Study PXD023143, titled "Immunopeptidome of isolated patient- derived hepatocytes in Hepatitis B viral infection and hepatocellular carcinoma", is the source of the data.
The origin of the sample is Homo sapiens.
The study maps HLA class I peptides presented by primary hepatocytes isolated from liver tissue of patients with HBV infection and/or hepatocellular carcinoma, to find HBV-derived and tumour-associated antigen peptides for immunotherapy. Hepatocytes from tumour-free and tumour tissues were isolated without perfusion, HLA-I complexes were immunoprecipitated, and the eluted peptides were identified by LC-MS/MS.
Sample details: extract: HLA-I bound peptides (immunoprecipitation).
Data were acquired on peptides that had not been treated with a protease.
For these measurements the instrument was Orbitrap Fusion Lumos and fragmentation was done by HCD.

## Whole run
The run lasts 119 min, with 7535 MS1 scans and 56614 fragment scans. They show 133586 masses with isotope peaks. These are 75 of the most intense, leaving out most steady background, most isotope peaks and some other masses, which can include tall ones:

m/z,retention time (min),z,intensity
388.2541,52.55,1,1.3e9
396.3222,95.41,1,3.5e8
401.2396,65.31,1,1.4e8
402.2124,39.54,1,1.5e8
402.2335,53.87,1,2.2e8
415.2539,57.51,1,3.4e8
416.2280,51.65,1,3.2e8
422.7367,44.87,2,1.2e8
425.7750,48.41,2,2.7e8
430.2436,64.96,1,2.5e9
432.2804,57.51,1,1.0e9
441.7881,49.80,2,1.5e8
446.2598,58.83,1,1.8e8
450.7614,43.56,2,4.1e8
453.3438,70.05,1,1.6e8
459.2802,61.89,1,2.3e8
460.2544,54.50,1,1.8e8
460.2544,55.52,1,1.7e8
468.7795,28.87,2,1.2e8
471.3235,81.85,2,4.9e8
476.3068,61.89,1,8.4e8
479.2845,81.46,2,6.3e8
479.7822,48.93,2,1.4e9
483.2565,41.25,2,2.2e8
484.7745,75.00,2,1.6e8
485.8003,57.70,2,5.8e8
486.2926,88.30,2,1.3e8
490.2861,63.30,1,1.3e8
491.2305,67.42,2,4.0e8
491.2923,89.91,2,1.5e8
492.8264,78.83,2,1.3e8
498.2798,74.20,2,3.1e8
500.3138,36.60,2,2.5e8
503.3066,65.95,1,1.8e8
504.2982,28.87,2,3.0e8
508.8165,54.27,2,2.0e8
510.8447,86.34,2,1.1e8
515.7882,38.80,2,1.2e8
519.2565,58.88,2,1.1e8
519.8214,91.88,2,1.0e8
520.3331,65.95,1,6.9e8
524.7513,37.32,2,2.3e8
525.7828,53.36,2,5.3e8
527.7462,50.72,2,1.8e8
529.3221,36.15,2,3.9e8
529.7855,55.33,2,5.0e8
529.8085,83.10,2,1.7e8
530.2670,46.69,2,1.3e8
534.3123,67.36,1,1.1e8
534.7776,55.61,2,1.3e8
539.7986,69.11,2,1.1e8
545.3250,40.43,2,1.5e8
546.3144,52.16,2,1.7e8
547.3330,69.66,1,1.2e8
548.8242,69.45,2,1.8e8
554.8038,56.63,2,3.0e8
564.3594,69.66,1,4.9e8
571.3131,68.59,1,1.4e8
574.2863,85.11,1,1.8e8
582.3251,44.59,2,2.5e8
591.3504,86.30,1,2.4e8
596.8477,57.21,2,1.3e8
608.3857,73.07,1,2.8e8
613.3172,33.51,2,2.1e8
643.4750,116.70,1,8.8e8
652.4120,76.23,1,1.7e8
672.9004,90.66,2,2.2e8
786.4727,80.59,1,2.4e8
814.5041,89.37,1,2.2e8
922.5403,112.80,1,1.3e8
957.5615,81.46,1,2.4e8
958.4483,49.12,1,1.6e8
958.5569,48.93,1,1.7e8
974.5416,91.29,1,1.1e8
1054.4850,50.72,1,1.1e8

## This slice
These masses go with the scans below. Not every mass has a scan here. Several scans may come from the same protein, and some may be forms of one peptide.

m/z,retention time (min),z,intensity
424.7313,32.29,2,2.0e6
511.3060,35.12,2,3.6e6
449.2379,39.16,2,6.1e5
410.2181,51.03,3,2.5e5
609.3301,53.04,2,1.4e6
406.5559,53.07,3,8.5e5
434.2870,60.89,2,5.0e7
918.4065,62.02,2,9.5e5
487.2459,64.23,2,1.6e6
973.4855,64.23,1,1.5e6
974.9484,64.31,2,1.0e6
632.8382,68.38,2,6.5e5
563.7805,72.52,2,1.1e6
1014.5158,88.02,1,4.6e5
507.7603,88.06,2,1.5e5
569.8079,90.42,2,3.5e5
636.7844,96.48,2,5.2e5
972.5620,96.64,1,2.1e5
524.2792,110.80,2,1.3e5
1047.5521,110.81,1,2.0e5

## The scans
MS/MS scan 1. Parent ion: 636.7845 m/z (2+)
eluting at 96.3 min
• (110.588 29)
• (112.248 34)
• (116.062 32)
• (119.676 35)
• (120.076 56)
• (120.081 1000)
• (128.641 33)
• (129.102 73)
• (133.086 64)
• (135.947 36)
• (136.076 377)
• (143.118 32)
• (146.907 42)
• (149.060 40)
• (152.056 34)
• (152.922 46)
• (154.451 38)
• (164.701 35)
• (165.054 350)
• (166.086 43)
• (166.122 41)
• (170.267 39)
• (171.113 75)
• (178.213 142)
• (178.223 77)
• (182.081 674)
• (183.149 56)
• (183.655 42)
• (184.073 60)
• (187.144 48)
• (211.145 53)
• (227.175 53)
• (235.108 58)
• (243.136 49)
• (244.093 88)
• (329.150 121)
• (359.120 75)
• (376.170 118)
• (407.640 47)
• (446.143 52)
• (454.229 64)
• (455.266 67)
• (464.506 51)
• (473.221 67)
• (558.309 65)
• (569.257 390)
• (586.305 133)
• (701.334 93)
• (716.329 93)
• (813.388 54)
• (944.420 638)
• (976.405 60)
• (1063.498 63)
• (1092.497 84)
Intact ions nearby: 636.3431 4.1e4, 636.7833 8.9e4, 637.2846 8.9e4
Ion assignments:
- 182.081: y1
- 329.150: y2
- 376.170: b3
- 473.221: b4
- 586.305: b5
- 701.334: b6
- 944.420: b8
- 558.309: a5
- 183.149: int. PI-CO
- 211.145: int. PI
- 244.093: int. DQ
- 359.120: int. DQD
- 454.229: int. PIDQ
- 455.266: int. PFPI
- 569.257: int. PIDQD
- 716.329: int. PIDQDF
- 120.081: imm. F
- 136.076: imm. Y
Best match: MPFPIDQDFY [secure]
Source protein: N-sulphoglucosamine sulphohydrolase (SGSH, P51688)

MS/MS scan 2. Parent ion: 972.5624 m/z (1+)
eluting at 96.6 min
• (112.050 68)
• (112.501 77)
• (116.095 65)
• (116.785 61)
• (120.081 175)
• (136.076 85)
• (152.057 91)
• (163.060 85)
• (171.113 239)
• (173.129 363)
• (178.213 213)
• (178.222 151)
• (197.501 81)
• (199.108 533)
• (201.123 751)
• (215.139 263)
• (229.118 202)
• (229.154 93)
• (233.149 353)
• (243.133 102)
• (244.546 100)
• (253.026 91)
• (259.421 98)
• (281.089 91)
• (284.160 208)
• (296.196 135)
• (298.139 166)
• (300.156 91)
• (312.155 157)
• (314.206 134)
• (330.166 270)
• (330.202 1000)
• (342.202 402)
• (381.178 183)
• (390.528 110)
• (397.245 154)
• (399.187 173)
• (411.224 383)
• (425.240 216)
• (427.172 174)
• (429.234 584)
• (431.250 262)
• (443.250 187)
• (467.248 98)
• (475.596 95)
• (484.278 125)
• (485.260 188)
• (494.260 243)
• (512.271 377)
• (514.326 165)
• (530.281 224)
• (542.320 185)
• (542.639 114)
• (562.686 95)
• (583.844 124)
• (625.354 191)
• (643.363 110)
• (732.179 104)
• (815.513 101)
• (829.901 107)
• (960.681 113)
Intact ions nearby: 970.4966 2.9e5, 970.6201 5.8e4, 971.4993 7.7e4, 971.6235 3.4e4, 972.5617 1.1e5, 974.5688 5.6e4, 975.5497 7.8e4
Ion assignments:
- 233.149: y2
- 330.202: y3
- 431.250: y4
- 201.123: b2
- 314.206: b3
- 429.234: b4
- 542.320: b5
- 643.363: b6
- 215.139: y2-H2O
- 411.224: b4-H2O
- 625.354: b6-H2O
- 173.129: a2
- 514.326: a5
- 300.156: int. TPT
- 312.155: int. DLT-H2O
- 330.166: int. DLT
- 342.202: int. LLD
- 443.250: int. LDLT
Best match: SLLDLTPTI [secure]
Source protein: N-sulphoglucosamine sulphohydrolase (SGSH, P51688)

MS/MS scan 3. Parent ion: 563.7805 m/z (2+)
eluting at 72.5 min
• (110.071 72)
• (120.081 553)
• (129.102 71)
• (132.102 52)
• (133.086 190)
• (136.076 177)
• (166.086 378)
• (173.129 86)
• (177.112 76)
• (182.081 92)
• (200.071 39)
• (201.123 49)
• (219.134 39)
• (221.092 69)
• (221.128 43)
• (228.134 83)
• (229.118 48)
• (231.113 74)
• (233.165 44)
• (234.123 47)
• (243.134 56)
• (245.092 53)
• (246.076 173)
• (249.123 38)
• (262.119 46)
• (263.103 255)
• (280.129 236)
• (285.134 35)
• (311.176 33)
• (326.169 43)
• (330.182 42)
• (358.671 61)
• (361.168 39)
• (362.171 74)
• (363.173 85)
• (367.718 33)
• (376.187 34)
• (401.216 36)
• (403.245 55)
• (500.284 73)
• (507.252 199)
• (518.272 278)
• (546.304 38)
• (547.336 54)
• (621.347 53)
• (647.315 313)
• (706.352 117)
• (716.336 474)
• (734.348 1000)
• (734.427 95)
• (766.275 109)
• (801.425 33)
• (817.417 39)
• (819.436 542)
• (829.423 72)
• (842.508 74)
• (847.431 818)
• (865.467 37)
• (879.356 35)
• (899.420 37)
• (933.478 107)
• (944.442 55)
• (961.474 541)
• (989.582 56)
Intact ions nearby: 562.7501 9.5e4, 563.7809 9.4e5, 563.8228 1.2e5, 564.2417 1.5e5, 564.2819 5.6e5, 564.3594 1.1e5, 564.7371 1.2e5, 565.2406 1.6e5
Ion assignments:
- 166.086: y1
- 280.129: y2
- 403.245: b3
- 518.272: b4
- 647.315: b5
- 734.348: b6
- 847.431: b7
- 961.474: b8
- 262.119: y2-H2O
- 263.103: y2-NH3
- 376.187: y3-NH3
- 716.336: b6-H2O
- 358.671: b6-H2O^2
- 829.423: b7-H2O
- 944.442: b8-NH3
- 706.352: a6
- 819.436: a7
- 933.478: a8
- 173.129: int. SL-CO
- 201.123: int. SL
- 228.134: int. LN
- 362.171: int. VFD
- 120.081: imm. F
Best match: RVFDESLNF [secure]
Source protein: Centrosomal protein of 170 kDa (CEP170, Q5SW79) (or a close relative)

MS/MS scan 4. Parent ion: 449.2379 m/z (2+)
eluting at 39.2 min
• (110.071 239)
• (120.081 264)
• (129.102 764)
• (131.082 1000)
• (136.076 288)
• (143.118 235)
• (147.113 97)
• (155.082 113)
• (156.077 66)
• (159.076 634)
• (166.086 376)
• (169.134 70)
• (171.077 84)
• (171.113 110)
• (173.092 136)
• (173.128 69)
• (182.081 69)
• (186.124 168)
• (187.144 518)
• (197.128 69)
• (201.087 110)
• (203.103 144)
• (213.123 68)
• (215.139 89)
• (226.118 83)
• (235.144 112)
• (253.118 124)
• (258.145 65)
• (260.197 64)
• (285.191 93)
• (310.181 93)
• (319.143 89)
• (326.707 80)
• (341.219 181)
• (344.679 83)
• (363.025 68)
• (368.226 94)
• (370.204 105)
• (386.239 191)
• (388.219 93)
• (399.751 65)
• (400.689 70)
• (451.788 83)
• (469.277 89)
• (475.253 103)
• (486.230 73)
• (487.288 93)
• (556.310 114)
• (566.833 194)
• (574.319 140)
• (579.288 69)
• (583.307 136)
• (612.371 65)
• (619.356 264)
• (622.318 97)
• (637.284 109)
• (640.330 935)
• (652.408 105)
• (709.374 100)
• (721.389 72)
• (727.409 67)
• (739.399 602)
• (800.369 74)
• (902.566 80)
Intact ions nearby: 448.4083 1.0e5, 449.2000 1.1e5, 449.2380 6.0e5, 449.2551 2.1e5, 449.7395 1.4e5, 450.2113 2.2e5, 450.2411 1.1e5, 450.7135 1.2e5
Ion assignments:
- 166.086: y1
- 253.118: y2
- 583.307: y5
- 640.330: y6
- 739.399: y7
- 370.204: y7^2
- 159.076: b2
- 258.145: b3
- 622.318: y6-H2O
- 721.389: y7-H2O
- 131.082: a2
- 285.191: int. VGK
- 386.239: int. VGKT
- 388.219: int. GKTT
- 120.081: imm. F
Best match: SAVGKTTSF [secure]
Source protein: Mucin-20 (MUC20, Q8N307)

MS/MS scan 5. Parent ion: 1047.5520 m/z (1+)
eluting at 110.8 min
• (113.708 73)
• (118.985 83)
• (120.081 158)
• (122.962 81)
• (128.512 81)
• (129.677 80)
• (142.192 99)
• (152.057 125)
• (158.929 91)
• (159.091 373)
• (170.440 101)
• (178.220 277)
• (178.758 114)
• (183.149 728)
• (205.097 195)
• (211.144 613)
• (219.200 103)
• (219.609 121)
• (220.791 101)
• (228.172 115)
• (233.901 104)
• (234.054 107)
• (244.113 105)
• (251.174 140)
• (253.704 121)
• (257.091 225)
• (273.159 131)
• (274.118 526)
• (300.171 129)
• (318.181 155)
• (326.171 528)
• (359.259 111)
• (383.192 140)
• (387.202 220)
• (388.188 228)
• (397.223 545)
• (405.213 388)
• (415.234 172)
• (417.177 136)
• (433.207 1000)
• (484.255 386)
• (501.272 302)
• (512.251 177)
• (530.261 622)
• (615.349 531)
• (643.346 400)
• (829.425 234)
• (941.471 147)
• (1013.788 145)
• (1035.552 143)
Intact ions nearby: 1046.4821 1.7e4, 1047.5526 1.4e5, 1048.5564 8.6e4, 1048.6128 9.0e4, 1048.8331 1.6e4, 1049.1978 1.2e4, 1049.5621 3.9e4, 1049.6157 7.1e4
Ion assignments:
- 405.213: y3
- 615.349: y5
- 205.097: b2
- 318.181: b3
- 433.207: b4
- 530.261: b5
- 643.346: b6
- 829.425: b7
- 387.202: y3-H2O
- 512.251: b5-H2O
- 326.171: int. IDP
- 383.192: int. GIDP
- 397.223: int. PIW
- 484.255: int. PIWS
- 120.081: imm. F
- 159.091: imm. W
Best match: FGIDPIWSL [secure]
Source protein: V-type proton ATPase 116 kDa subunit a 3 (TCIRG1, Q13488)

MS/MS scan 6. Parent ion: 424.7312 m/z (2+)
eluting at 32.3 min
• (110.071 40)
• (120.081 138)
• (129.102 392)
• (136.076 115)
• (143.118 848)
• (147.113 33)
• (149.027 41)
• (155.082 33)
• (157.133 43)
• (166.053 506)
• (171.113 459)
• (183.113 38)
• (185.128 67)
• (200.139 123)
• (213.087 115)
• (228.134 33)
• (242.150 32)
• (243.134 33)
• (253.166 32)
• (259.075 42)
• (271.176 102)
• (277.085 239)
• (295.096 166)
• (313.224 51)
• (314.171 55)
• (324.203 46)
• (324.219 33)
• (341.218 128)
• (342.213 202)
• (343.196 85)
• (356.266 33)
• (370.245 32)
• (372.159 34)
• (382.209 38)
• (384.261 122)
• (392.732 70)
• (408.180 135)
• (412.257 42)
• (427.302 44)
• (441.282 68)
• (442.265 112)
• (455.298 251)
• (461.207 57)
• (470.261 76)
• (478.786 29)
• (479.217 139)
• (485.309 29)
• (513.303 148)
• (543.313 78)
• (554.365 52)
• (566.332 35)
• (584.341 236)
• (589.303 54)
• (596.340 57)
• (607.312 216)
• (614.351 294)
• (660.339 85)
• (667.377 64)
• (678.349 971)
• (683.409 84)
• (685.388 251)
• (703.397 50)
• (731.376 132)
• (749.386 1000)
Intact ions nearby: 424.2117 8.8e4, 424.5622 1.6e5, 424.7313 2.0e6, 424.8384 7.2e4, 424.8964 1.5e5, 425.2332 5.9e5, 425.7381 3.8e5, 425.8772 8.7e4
Ion assignments:
- 166.053: y1
- 295.096: y2
- 408.180: y3
- 479.217: y4
- 607.312: y5
- 678.349: y6
- 749.386: y7
- 171.113: b2
- 242.150: b3
- 370.245: b4
- 441.282: b5
- 554.365: b6
- 683.409: b7
- 277.085: y2-H2O
- 461.207: y4-H2O
- 543.313: y5-CH4SO
- 589.303: y5-H2O
- 614.351: y6-CH4SO
- 660.339: y6-H2O
- 685.388: y7-CH4SO
- 731.376: y7-H2O
- 143.118: a2
- 392.732: precursor-CH4SO^2
- 157.133: int. AL-CO
- 185.128: int. AL
- 200.139: int. AK
- 243.134: int. LE
- 271.176: int. AAK
- 313.224: int. KAL
- 314.171: int. ALE
- 342.213: int. AAKA
- 384.261: int. AKAL
- 442.265: int. KALE
Best match: VAAKALEM(+15.99) [secure]
Source protein: Formimidoyltransferase-cyclodeaminase (FTCD, O95954)

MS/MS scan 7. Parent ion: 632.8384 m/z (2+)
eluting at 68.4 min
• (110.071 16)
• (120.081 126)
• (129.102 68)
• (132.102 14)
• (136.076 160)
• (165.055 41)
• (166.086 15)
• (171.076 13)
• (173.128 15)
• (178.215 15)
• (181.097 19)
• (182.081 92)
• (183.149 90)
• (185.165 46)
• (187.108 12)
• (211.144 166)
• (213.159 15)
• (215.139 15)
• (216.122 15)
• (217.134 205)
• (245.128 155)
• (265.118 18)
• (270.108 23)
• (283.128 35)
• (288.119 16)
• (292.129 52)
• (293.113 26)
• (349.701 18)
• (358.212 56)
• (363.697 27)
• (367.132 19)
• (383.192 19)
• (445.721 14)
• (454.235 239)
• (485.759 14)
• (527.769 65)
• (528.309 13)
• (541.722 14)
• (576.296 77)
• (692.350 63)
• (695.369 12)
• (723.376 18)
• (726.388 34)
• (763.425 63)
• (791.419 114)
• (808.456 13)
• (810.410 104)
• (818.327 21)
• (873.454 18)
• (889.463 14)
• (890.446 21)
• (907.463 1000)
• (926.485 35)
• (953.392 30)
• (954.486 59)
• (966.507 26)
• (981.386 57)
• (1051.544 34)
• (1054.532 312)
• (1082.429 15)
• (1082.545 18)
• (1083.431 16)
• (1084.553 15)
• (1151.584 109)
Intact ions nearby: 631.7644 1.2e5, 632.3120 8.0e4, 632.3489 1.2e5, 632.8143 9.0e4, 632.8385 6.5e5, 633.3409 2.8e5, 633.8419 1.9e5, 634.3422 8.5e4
Ion assignments:
- 182.081: y1
- 723.376: y6
- 810.410: y7
- 907.463: y8
- 454.235: y8^2
- 1054.532: y9
- 527.769: y9^2
- 1151.584: y10
- 576.296: y10^2
- 211.144: b2
- 358.212: b3
- 485.759: b9^2
- 445.721: y8-NH3^2
- 183.149: a2
- 217.134: int. PF-CO
- 245.128: int. PF
- 120.081: imm. F
- 136.076: imm. Y
Best match: IPFPSGRTNLY [secure]
Source protein: N-sulphoglucosamine sulphohydrolase (SGSH, P51688)

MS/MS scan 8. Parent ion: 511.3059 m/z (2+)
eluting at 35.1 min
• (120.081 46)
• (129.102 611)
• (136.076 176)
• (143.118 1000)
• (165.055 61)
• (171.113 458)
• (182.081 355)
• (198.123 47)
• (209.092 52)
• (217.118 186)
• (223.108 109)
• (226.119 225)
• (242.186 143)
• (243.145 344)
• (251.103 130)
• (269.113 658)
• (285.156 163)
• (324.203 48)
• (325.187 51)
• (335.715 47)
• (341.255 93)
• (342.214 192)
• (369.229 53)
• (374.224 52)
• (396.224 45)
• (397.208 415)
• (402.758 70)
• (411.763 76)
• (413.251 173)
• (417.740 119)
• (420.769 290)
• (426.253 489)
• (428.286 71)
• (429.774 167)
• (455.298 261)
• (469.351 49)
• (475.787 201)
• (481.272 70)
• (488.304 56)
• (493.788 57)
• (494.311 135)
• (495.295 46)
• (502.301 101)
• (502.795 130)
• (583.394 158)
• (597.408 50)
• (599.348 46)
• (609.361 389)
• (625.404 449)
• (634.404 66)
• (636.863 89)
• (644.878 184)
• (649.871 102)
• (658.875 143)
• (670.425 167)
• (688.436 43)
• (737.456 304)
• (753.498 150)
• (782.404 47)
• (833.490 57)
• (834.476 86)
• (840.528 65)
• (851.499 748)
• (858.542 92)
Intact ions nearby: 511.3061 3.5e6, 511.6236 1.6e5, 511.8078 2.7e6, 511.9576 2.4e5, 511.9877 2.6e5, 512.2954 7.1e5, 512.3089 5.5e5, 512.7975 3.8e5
Ion assignments:
- 182.081: y1
- 269.113: y2
- 397.208: y3
- 609.361: y5
- 737.456: y6
- 369.229: y6^2
- 851.499: y7
- 426.253: y7^2
- 475.787: y8^2
- 171.113: b2
- 285.156: b3
- 413.251: b4
- 625.404: b6
- 753.498: b7
- 840.528: b8
- 420.769: b8^2
- 251.103: y2-H2O
- 833.490: y7-H2O
- 834.476: y7-NH3
- 417.740: y7-NH3^2
- 396.224: b4-NH3
- 198.123: b4-H2O^2
- 494.311: b5-H2O
- 495.295: b5-NH3
- 411.763: b8-H2O^2
- 143.118: a2
- 597.408: a6
- 502.301: precursor-H2O^2
- 502.795: precursor-NH3^2
- 242.186: int. IK
- 243.145: int. NK
- 341.255: int. KVI
- 342.214: int. VNK
- 428.286: int. VIKS
- 455.298: int. NKVI
- 469.351: int. KVIK
- 136.076: imm. Y
Best match: AVNKVIKSY [secure]
Source protein: 26S proteasome regulatory subunit 7 (PSMC2, P35998)

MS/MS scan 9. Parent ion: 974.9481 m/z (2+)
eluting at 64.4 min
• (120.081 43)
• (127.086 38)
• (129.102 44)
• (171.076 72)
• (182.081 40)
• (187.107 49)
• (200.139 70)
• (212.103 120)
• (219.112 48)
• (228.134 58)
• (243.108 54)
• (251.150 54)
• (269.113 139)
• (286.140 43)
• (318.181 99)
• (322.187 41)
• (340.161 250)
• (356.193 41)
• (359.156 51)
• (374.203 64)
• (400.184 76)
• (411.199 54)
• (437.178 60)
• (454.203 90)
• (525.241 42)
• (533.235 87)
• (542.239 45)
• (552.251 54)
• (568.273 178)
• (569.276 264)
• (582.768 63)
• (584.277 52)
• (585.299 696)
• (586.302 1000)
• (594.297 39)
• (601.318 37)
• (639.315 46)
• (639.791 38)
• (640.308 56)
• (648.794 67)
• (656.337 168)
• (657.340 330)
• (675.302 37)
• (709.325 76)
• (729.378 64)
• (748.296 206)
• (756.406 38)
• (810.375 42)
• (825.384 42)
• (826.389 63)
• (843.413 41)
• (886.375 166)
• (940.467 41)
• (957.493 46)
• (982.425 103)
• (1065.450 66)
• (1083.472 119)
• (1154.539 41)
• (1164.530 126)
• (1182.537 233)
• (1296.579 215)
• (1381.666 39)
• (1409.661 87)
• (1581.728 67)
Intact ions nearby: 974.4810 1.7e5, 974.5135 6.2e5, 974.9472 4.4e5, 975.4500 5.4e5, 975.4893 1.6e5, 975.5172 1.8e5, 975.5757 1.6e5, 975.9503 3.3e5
Ion assignments:
- 182.081: y1
- 269.113: y2
- 251.150: b2
- 322.187: b3
- 594.297: b7
- 709.325: b8
- 810.375: b9
- 982.425: b11
- 1083.472: b12
- 542.239: b12^2
- 1182.537: b13
- 1296.579: b14
- 648.794: b14^2
- 1409.661: b15
- 1065.450: b12-H2O
- 533.235: b12-H2O^2
- 1164.530: b13-H2O
- 582.768: b13-H2O^2
- 639.791: b14-H2O^2
- 1154.539: a13
- 1381.666: a15
- 286.140: int. IGD
- 359.156: int. GDVS
- 400.184: int. NIGD
Best match: LHAGSGADTGDTVNIGDVSY [secure]
Source protein: von Willebrand factor A domain-containing protein 8 (VWA8, A3KMH1)

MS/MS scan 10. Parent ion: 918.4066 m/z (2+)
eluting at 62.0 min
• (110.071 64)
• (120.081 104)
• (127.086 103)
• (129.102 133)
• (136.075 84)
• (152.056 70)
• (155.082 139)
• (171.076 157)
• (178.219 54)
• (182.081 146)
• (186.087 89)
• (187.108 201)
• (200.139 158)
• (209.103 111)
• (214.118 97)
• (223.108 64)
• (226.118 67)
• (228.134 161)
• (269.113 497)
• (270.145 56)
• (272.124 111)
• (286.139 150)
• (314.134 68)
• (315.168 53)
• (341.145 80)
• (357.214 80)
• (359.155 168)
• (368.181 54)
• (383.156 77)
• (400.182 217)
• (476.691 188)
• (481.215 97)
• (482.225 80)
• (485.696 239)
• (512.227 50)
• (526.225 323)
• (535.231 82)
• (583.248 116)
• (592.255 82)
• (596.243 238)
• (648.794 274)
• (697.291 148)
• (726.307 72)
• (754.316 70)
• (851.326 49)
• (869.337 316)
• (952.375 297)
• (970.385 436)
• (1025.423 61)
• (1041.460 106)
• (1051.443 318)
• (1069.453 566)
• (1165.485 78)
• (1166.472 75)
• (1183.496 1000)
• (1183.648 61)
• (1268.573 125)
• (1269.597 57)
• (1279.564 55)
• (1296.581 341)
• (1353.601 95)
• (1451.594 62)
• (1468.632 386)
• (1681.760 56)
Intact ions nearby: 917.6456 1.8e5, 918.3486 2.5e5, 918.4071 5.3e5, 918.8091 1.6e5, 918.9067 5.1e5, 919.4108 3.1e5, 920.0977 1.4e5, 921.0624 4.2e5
Relative to scan 9, the neutral mass is about 113.08 Da lighter. Shared peaks include scan 9's y1 and y2. Moved by the same mass: scan 9's b3 to 209.103 (b2 here), b7 to 481.215 (b6 here), b8 to 596.243 (b7 here), b9 to 697.291 (b8 here), b11 to 869.337 (b10 here).
Ion assignments:
- 182.081: y1
- 269.113: y2
- 368.181: y3
- 209.103: b2
- 481.215: b6
- 596.243: b7
- 697.291: b8
- 754.316: b9
- 869.337: b10
- 970.385: b11
- 485.696: b11^2
- 1069.453: b12
- 535.231: b12^2
- 1183.496: b13
- 592.255: b13^2
- 1296.581: b14
- 648.794: b14^2
- 1353.601: b15
- 1468.632: b16
- 851.326: b10-H2O
- 952.375: b11-H2O
- 476.691: b11-H2O^2
- 1051.443: b12-H2O
- 526.225: b12-H2O^2
- 1165.485: b13-H2O
- 1166.472: b13-NH3
- 583.248: b13-H2O^2
- 1279.564: b14-NH3
- 1451.594: b16-NH3
- 726.307: b16-NH3^2
- 1041.460: a12
- 187.108: int. VS
- 200.139: int. NI-CO
- 214.118: int. VN
- 228.134: int. NI
- 272.124: int. GDV
- 286.139: int. IGD
- 315.168: int. TVN
- 359.155: int. GDVS
- 400.182: int. NIGD
- 110.071: imm. H
- 136.075: imm. Y
Best match: HAGSGADTGDTVNIGDVSY [secure]
Source protein: von Willebrand factor A domain-containing protein 8 (VWA8, A3KMH1)

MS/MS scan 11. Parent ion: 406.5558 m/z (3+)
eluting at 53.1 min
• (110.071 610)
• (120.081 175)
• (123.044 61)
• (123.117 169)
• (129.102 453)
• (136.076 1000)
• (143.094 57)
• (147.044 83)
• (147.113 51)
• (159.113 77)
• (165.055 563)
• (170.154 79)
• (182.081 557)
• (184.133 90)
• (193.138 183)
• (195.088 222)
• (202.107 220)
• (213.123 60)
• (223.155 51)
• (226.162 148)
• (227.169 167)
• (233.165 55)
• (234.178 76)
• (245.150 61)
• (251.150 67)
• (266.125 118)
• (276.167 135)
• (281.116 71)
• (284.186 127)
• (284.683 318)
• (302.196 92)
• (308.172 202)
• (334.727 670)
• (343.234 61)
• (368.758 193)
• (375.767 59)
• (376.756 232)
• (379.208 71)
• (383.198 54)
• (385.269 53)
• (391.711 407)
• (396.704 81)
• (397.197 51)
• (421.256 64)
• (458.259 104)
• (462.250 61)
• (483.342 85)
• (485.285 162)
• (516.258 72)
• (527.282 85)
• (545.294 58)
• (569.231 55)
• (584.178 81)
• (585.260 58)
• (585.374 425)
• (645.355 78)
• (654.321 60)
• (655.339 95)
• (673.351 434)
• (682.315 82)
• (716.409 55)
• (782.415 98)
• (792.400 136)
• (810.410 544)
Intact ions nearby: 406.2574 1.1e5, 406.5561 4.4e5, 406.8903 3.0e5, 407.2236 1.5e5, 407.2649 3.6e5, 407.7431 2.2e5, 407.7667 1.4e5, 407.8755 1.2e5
Ion assignments:
- 182.081: y1
- 343.234: b3
- 458.259: b4
- 545.294: b5
- 673.351: b7
- 810.410: b8
- 462.250: b9^2
- 527.282: b5-H2O
- 655.339: b7-H2O
- 792.400: b8-H2O
- 396.704: b8-H2O^2
- 397.197: b8-NH3^2
- 645.355: a7
- 782.415: a8
- 266.125: int. AGH
- 308.172: int. GHI
- 379.208: int. AGHI
- 421.256: int. GHIL
- 110.071: imm. H
- 136.076: imm. Y
Best match: KITDSAGHILY [secure]
Source protein: Transmembrane emp24 domain-containing protein 10 (TMED10, P49755)

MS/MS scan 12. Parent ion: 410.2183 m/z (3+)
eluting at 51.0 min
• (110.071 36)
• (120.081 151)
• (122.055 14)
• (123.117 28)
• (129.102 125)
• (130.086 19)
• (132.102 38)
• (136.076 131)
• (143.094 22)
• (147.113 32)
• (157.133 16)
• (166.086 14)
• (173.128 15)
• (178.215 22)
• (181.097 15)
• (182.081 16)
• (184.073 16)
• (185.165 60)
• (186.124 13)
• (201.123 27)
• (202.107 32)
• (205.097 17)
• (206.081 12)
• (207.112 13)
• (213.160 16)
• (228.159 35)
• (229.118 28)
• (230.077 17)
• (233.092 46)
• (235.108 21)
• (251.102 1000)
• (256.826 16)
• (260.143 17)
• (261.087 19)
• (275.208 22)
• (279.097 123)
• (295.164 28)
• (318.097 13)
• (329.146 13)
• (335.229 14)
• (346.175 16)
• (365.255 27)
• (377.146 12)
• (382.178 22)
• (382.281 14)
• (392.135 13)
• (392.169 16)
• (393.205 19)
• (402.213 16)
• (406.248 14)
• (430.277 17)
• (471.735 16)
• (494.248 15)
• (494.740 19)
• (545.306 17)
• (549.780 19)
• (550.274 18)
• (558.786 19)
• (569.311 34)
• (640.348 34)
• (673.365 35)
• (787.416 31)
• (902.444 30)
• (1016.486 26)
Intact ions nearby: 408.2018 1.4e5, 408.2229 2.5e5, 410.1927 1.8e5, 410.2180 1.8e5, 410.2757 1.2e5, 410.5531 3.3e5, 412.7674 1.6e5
Ion assignments:
- 147.113: y1
- 275.208: y2
- 406.248: y3
- 569.311: y4
- 640.348: y5
- 787.416: y6
- 902.444: y7
- 1016.486: y8
- 213.160: b2
- 129.102: y1-H2O
- 130.086: y1-NH3
- 185.165: a2
- 329.146: int. VND
- 377.146: int. NDF
- 382.178: int. FAY
- 120.081: imm. F
- 136.076: imm. Y
Best match: IVNDFAYMKK [secure]
Source protein: Transmembrane emp24 domain-containing protein 10 (TMED10, P49755)

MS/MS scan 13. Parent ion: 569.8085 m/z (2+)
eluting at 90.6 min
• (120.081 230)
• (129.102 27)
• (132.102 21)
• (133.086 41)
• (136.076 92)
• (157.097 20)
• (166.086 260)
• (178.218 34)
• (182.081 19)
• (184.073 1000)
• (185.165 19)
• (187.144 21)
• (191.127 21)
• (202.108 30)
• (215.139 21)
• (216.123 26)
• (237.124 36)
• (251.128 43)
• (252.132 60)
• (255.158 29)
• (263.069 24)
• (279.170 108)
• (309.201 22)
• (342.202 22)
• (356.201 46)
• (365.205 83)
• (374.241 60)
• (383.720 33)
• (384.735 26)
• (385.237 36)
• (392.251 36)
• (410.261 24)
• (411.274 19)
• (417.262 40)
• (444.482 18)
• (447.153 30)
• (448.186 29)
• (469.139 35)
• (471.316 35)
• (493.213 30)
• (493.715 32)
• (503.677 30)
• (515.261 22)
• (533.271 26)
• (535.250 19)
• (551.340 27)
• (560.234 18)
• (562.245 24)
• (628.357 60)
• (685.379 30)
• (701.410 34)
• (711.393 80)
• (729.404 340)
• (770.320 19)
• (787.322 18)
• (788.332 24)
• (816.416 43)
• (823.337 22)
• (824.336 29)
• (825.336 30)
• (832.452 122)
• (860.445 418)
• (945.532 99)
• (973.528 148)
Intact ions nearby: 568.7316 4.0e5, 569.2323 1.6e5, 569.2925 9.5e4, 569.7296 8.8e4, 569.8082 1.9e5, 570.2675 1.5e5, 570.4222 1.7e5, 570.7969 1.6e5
Ion assignments:
- 166.086: y1
- 279.170: y2
- 417.262: b3
- 628.357: b5
- 729.404: b6
- 365.205: b6^2
- 860.445: b7
- 973.528: b8
- 711.393: b6-H2O
- 356.201: b6-H2O^2
- 701.410: a6
- 832.452: a7
- 945.532: a8
- 120.081: imm. F
Best match: RLFPNTMLF [secure]
Source protein: Lysosomal acid glucosylceramidase (GBA1, P04062)

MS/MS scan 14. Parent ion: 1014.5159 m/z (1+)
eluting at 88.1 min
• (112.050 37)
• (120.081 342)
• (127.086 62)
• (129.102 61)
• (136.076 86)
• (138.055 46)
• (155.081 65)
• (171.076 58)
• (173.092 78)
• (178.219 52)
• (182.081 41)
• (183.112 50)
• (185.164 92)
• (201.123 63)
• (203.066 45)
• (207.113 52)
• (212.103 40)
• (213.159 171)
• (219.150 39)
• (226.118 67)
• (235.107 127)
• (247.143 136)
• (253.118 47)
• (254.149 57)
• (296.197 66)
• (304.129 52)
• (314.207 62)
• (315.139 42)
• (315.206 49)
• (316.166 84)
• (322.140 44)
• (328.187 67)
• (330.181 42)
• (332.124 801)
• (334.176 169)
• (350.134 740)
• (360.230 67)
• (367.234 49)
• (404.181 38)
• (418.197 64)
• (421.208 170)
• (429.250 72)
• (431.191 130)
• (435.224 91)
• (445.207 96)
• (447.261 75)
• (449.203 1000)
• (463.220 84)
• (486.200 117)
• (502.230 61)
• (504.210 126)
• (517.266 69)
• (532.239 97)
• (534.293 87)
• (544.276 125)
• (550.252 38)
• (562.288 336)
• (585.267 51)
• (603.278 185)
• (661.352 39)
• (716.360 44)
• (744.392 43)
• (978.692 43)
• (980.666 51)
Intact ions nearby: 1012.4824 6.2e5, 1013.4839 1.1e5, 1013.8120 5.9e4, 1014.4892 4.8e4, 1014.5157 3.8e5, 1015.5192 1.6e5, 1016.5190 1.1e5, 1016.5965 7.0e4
Ion assignments:
- 182.081: y1
- 253.118: y2
- 203.066: b2
- 350.134: b3
- 449.203: b4
- 562.288: b5
- 661.352: b6
- 235.107: y2-H2O
- 435.224: y4-H2O
- 431.191: b4-H2O
- 544.276: b5-H2O
- 744.392: b7-H2O
- 322.140: a3
- 421.208: a4
- 534.293: a5
- 155.081: int. TA-H2O
- 173.092: int. TA
- 183.112: int. VT-H2O
- 185.164: int. VL-CO
- 201.123: int. VT
- 213.159: int. VL
- 219.150: int. FV-CO
- 247.143: int. FV
- 296.197: int. LVT-H2O
- 314.207: int. LVT
- 316.166: int. SFV-H2O
- 334.176: int. SFV
- 360.230: int. FVL
- 447.261: int. SFVL
- 120.081: imm. F
- 136.076: imm. Y
Best match: DSFVLVTAY [secure]
Source protein: DNA repair nuclease/redox regulator APEX1 (APEX1, P27695)

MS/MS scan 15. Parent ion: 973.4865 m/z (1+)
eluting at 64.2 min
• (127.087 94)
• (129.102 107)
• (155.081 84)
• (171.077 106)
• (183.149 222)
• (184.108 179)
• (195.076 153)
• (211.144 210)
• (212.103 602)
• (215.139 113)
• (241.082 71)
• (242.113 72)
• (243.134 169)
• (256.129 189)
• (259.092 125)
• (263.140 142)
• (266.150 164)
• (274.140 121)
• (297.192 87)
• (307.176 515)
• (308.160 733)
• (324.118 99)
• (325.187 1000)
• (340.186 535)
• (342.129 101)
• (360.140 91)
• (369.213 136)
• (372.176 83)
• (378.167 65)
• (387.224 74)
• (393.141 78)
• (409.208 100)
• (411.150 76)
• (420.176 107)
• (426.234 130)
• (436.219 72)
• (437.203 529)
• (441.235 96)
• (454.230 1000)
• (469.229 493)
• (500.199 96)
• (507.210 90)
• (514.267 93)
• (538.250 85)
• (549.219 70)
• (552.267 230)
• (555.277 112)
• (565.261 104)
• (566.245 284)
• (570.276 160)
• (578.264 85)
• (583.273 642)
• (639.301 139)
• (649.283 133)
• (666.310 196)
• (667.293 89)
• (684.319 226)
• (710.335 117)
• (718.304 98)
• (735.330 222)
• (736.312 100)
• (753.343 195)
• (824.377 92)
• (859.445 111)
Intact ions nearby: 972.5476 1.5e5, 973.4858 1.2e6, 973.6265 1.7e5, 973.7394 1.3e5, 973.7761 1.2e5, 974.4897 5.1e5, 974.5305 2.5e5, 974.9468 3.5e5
Ion assignments:
- 859.445: y8
- 212.103: b2
- 325.187: b3
- 454.230: b4
- 583.273: b5
- 684.319: b6
- 436.219: b4-H2O
- 437.203: b4-NH3
- 565.261: b5-H2O
- 566.245: b5-NH3
- 666.310: b6-H2O
- 667.293: b6-NH3
- 753.343: b7-H2O
- 824.377: b8-H2O
- 184.108: a2
- 297.192: a3
- 426.234: a4
- 555.277: a5
- 183.149: int. PL-CO
- 211.144: int. PL
- 215.139: int. LE-CO
- 241.082: int. EE-H2O
- 243.134: int. LE
- 259.092: int. EE
- 340.186: int. PLE
- 342.129: int. EET-H2O
- 360.140: int. EET
- 372.176: int. LEE
- 469.229: int. PLEE
- 570.276: int. PLEET
Best match: NPLEETSAL [secure]
Source protein: Mucin-20 (MUC20, Q8N307)

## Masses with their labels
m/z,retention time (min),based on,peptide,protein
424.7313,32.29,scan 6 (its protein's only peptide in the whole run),VAAKALEM(+15.99),FTCD (rests on one peptide)
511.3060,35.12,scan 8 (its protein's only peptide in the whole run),AVNKVIKSY,PSMC2 (rests on one peptide)
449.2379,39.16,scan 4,SAVGKTTSF,MUC20
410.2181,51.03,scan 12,IVNDFAYMKK,TMED10
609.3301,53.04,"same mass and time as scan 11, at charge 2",KITDSAGHILY,TMED10
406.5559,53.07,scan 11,KITDSAGHILY,TMED10
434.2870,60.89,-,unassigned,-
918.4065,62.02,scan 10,HAGSGADTGDTVNIGDVSY,VWA8
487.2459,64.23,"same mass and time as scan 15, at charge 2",NPLEETSAL,MUC20
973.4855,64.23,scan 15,NPLEETSAL,MUC20
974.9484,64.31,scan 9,LHAGSGADTGDTVNIGDVSY,VWA8
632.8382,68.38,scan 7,IPFPSGRTNLY,SGSH
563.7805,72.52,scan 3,RVFDESLNF,CEP170 (or a close relative)
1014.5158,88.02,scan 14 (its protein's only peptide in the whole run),DSFVLVTAY,APEX1 (rests on one peptide)
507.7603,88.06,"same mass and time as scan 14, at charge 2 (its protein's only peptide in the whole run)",DSFVLVTAY,APEX1 (rests on one peptide)
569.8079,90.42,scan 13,RLFPNTMLF,GBA1
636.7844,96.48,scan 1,MPFPIDQDFY,SGSH
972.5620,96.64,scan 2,SLLDLTPTI,SGSH
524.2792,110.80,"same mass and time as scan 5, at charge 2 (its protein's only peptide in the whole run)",FGIDPIWSL,TCIRG1 (rests on one peptide)
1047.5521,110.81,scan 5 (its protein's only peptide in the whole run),FGIDPIWSL,TCIRG1 (rests on one peptide)

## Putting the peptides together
- Scans 1, 2 and 7: 3 peptides of N-sulphoglucosamine sulphohydrolase (SGSH, P51688). These scans cover residues 276-286, 314-322 and 394-403 of its 502 residues.
- Scans 4 and 15: 2 peptides of Mucin-20 (MUC20, Q8N307). These scans cover residues 528-536 and 558-566 of its 709 residues.
- Scans 9 and 10: 2 peptides of von Willebrand factor A domain-containing protein 8 (VWA8, A3KMH1). These scans cover residues 46-65 of its 1905 residues.
- Scans 11 and 12: 2 peptides of Transmembrane emp24 domain-containing protein 10 (TMED10, P49755). These scans cover residues 75-85 and 161-170 of its 219 residues.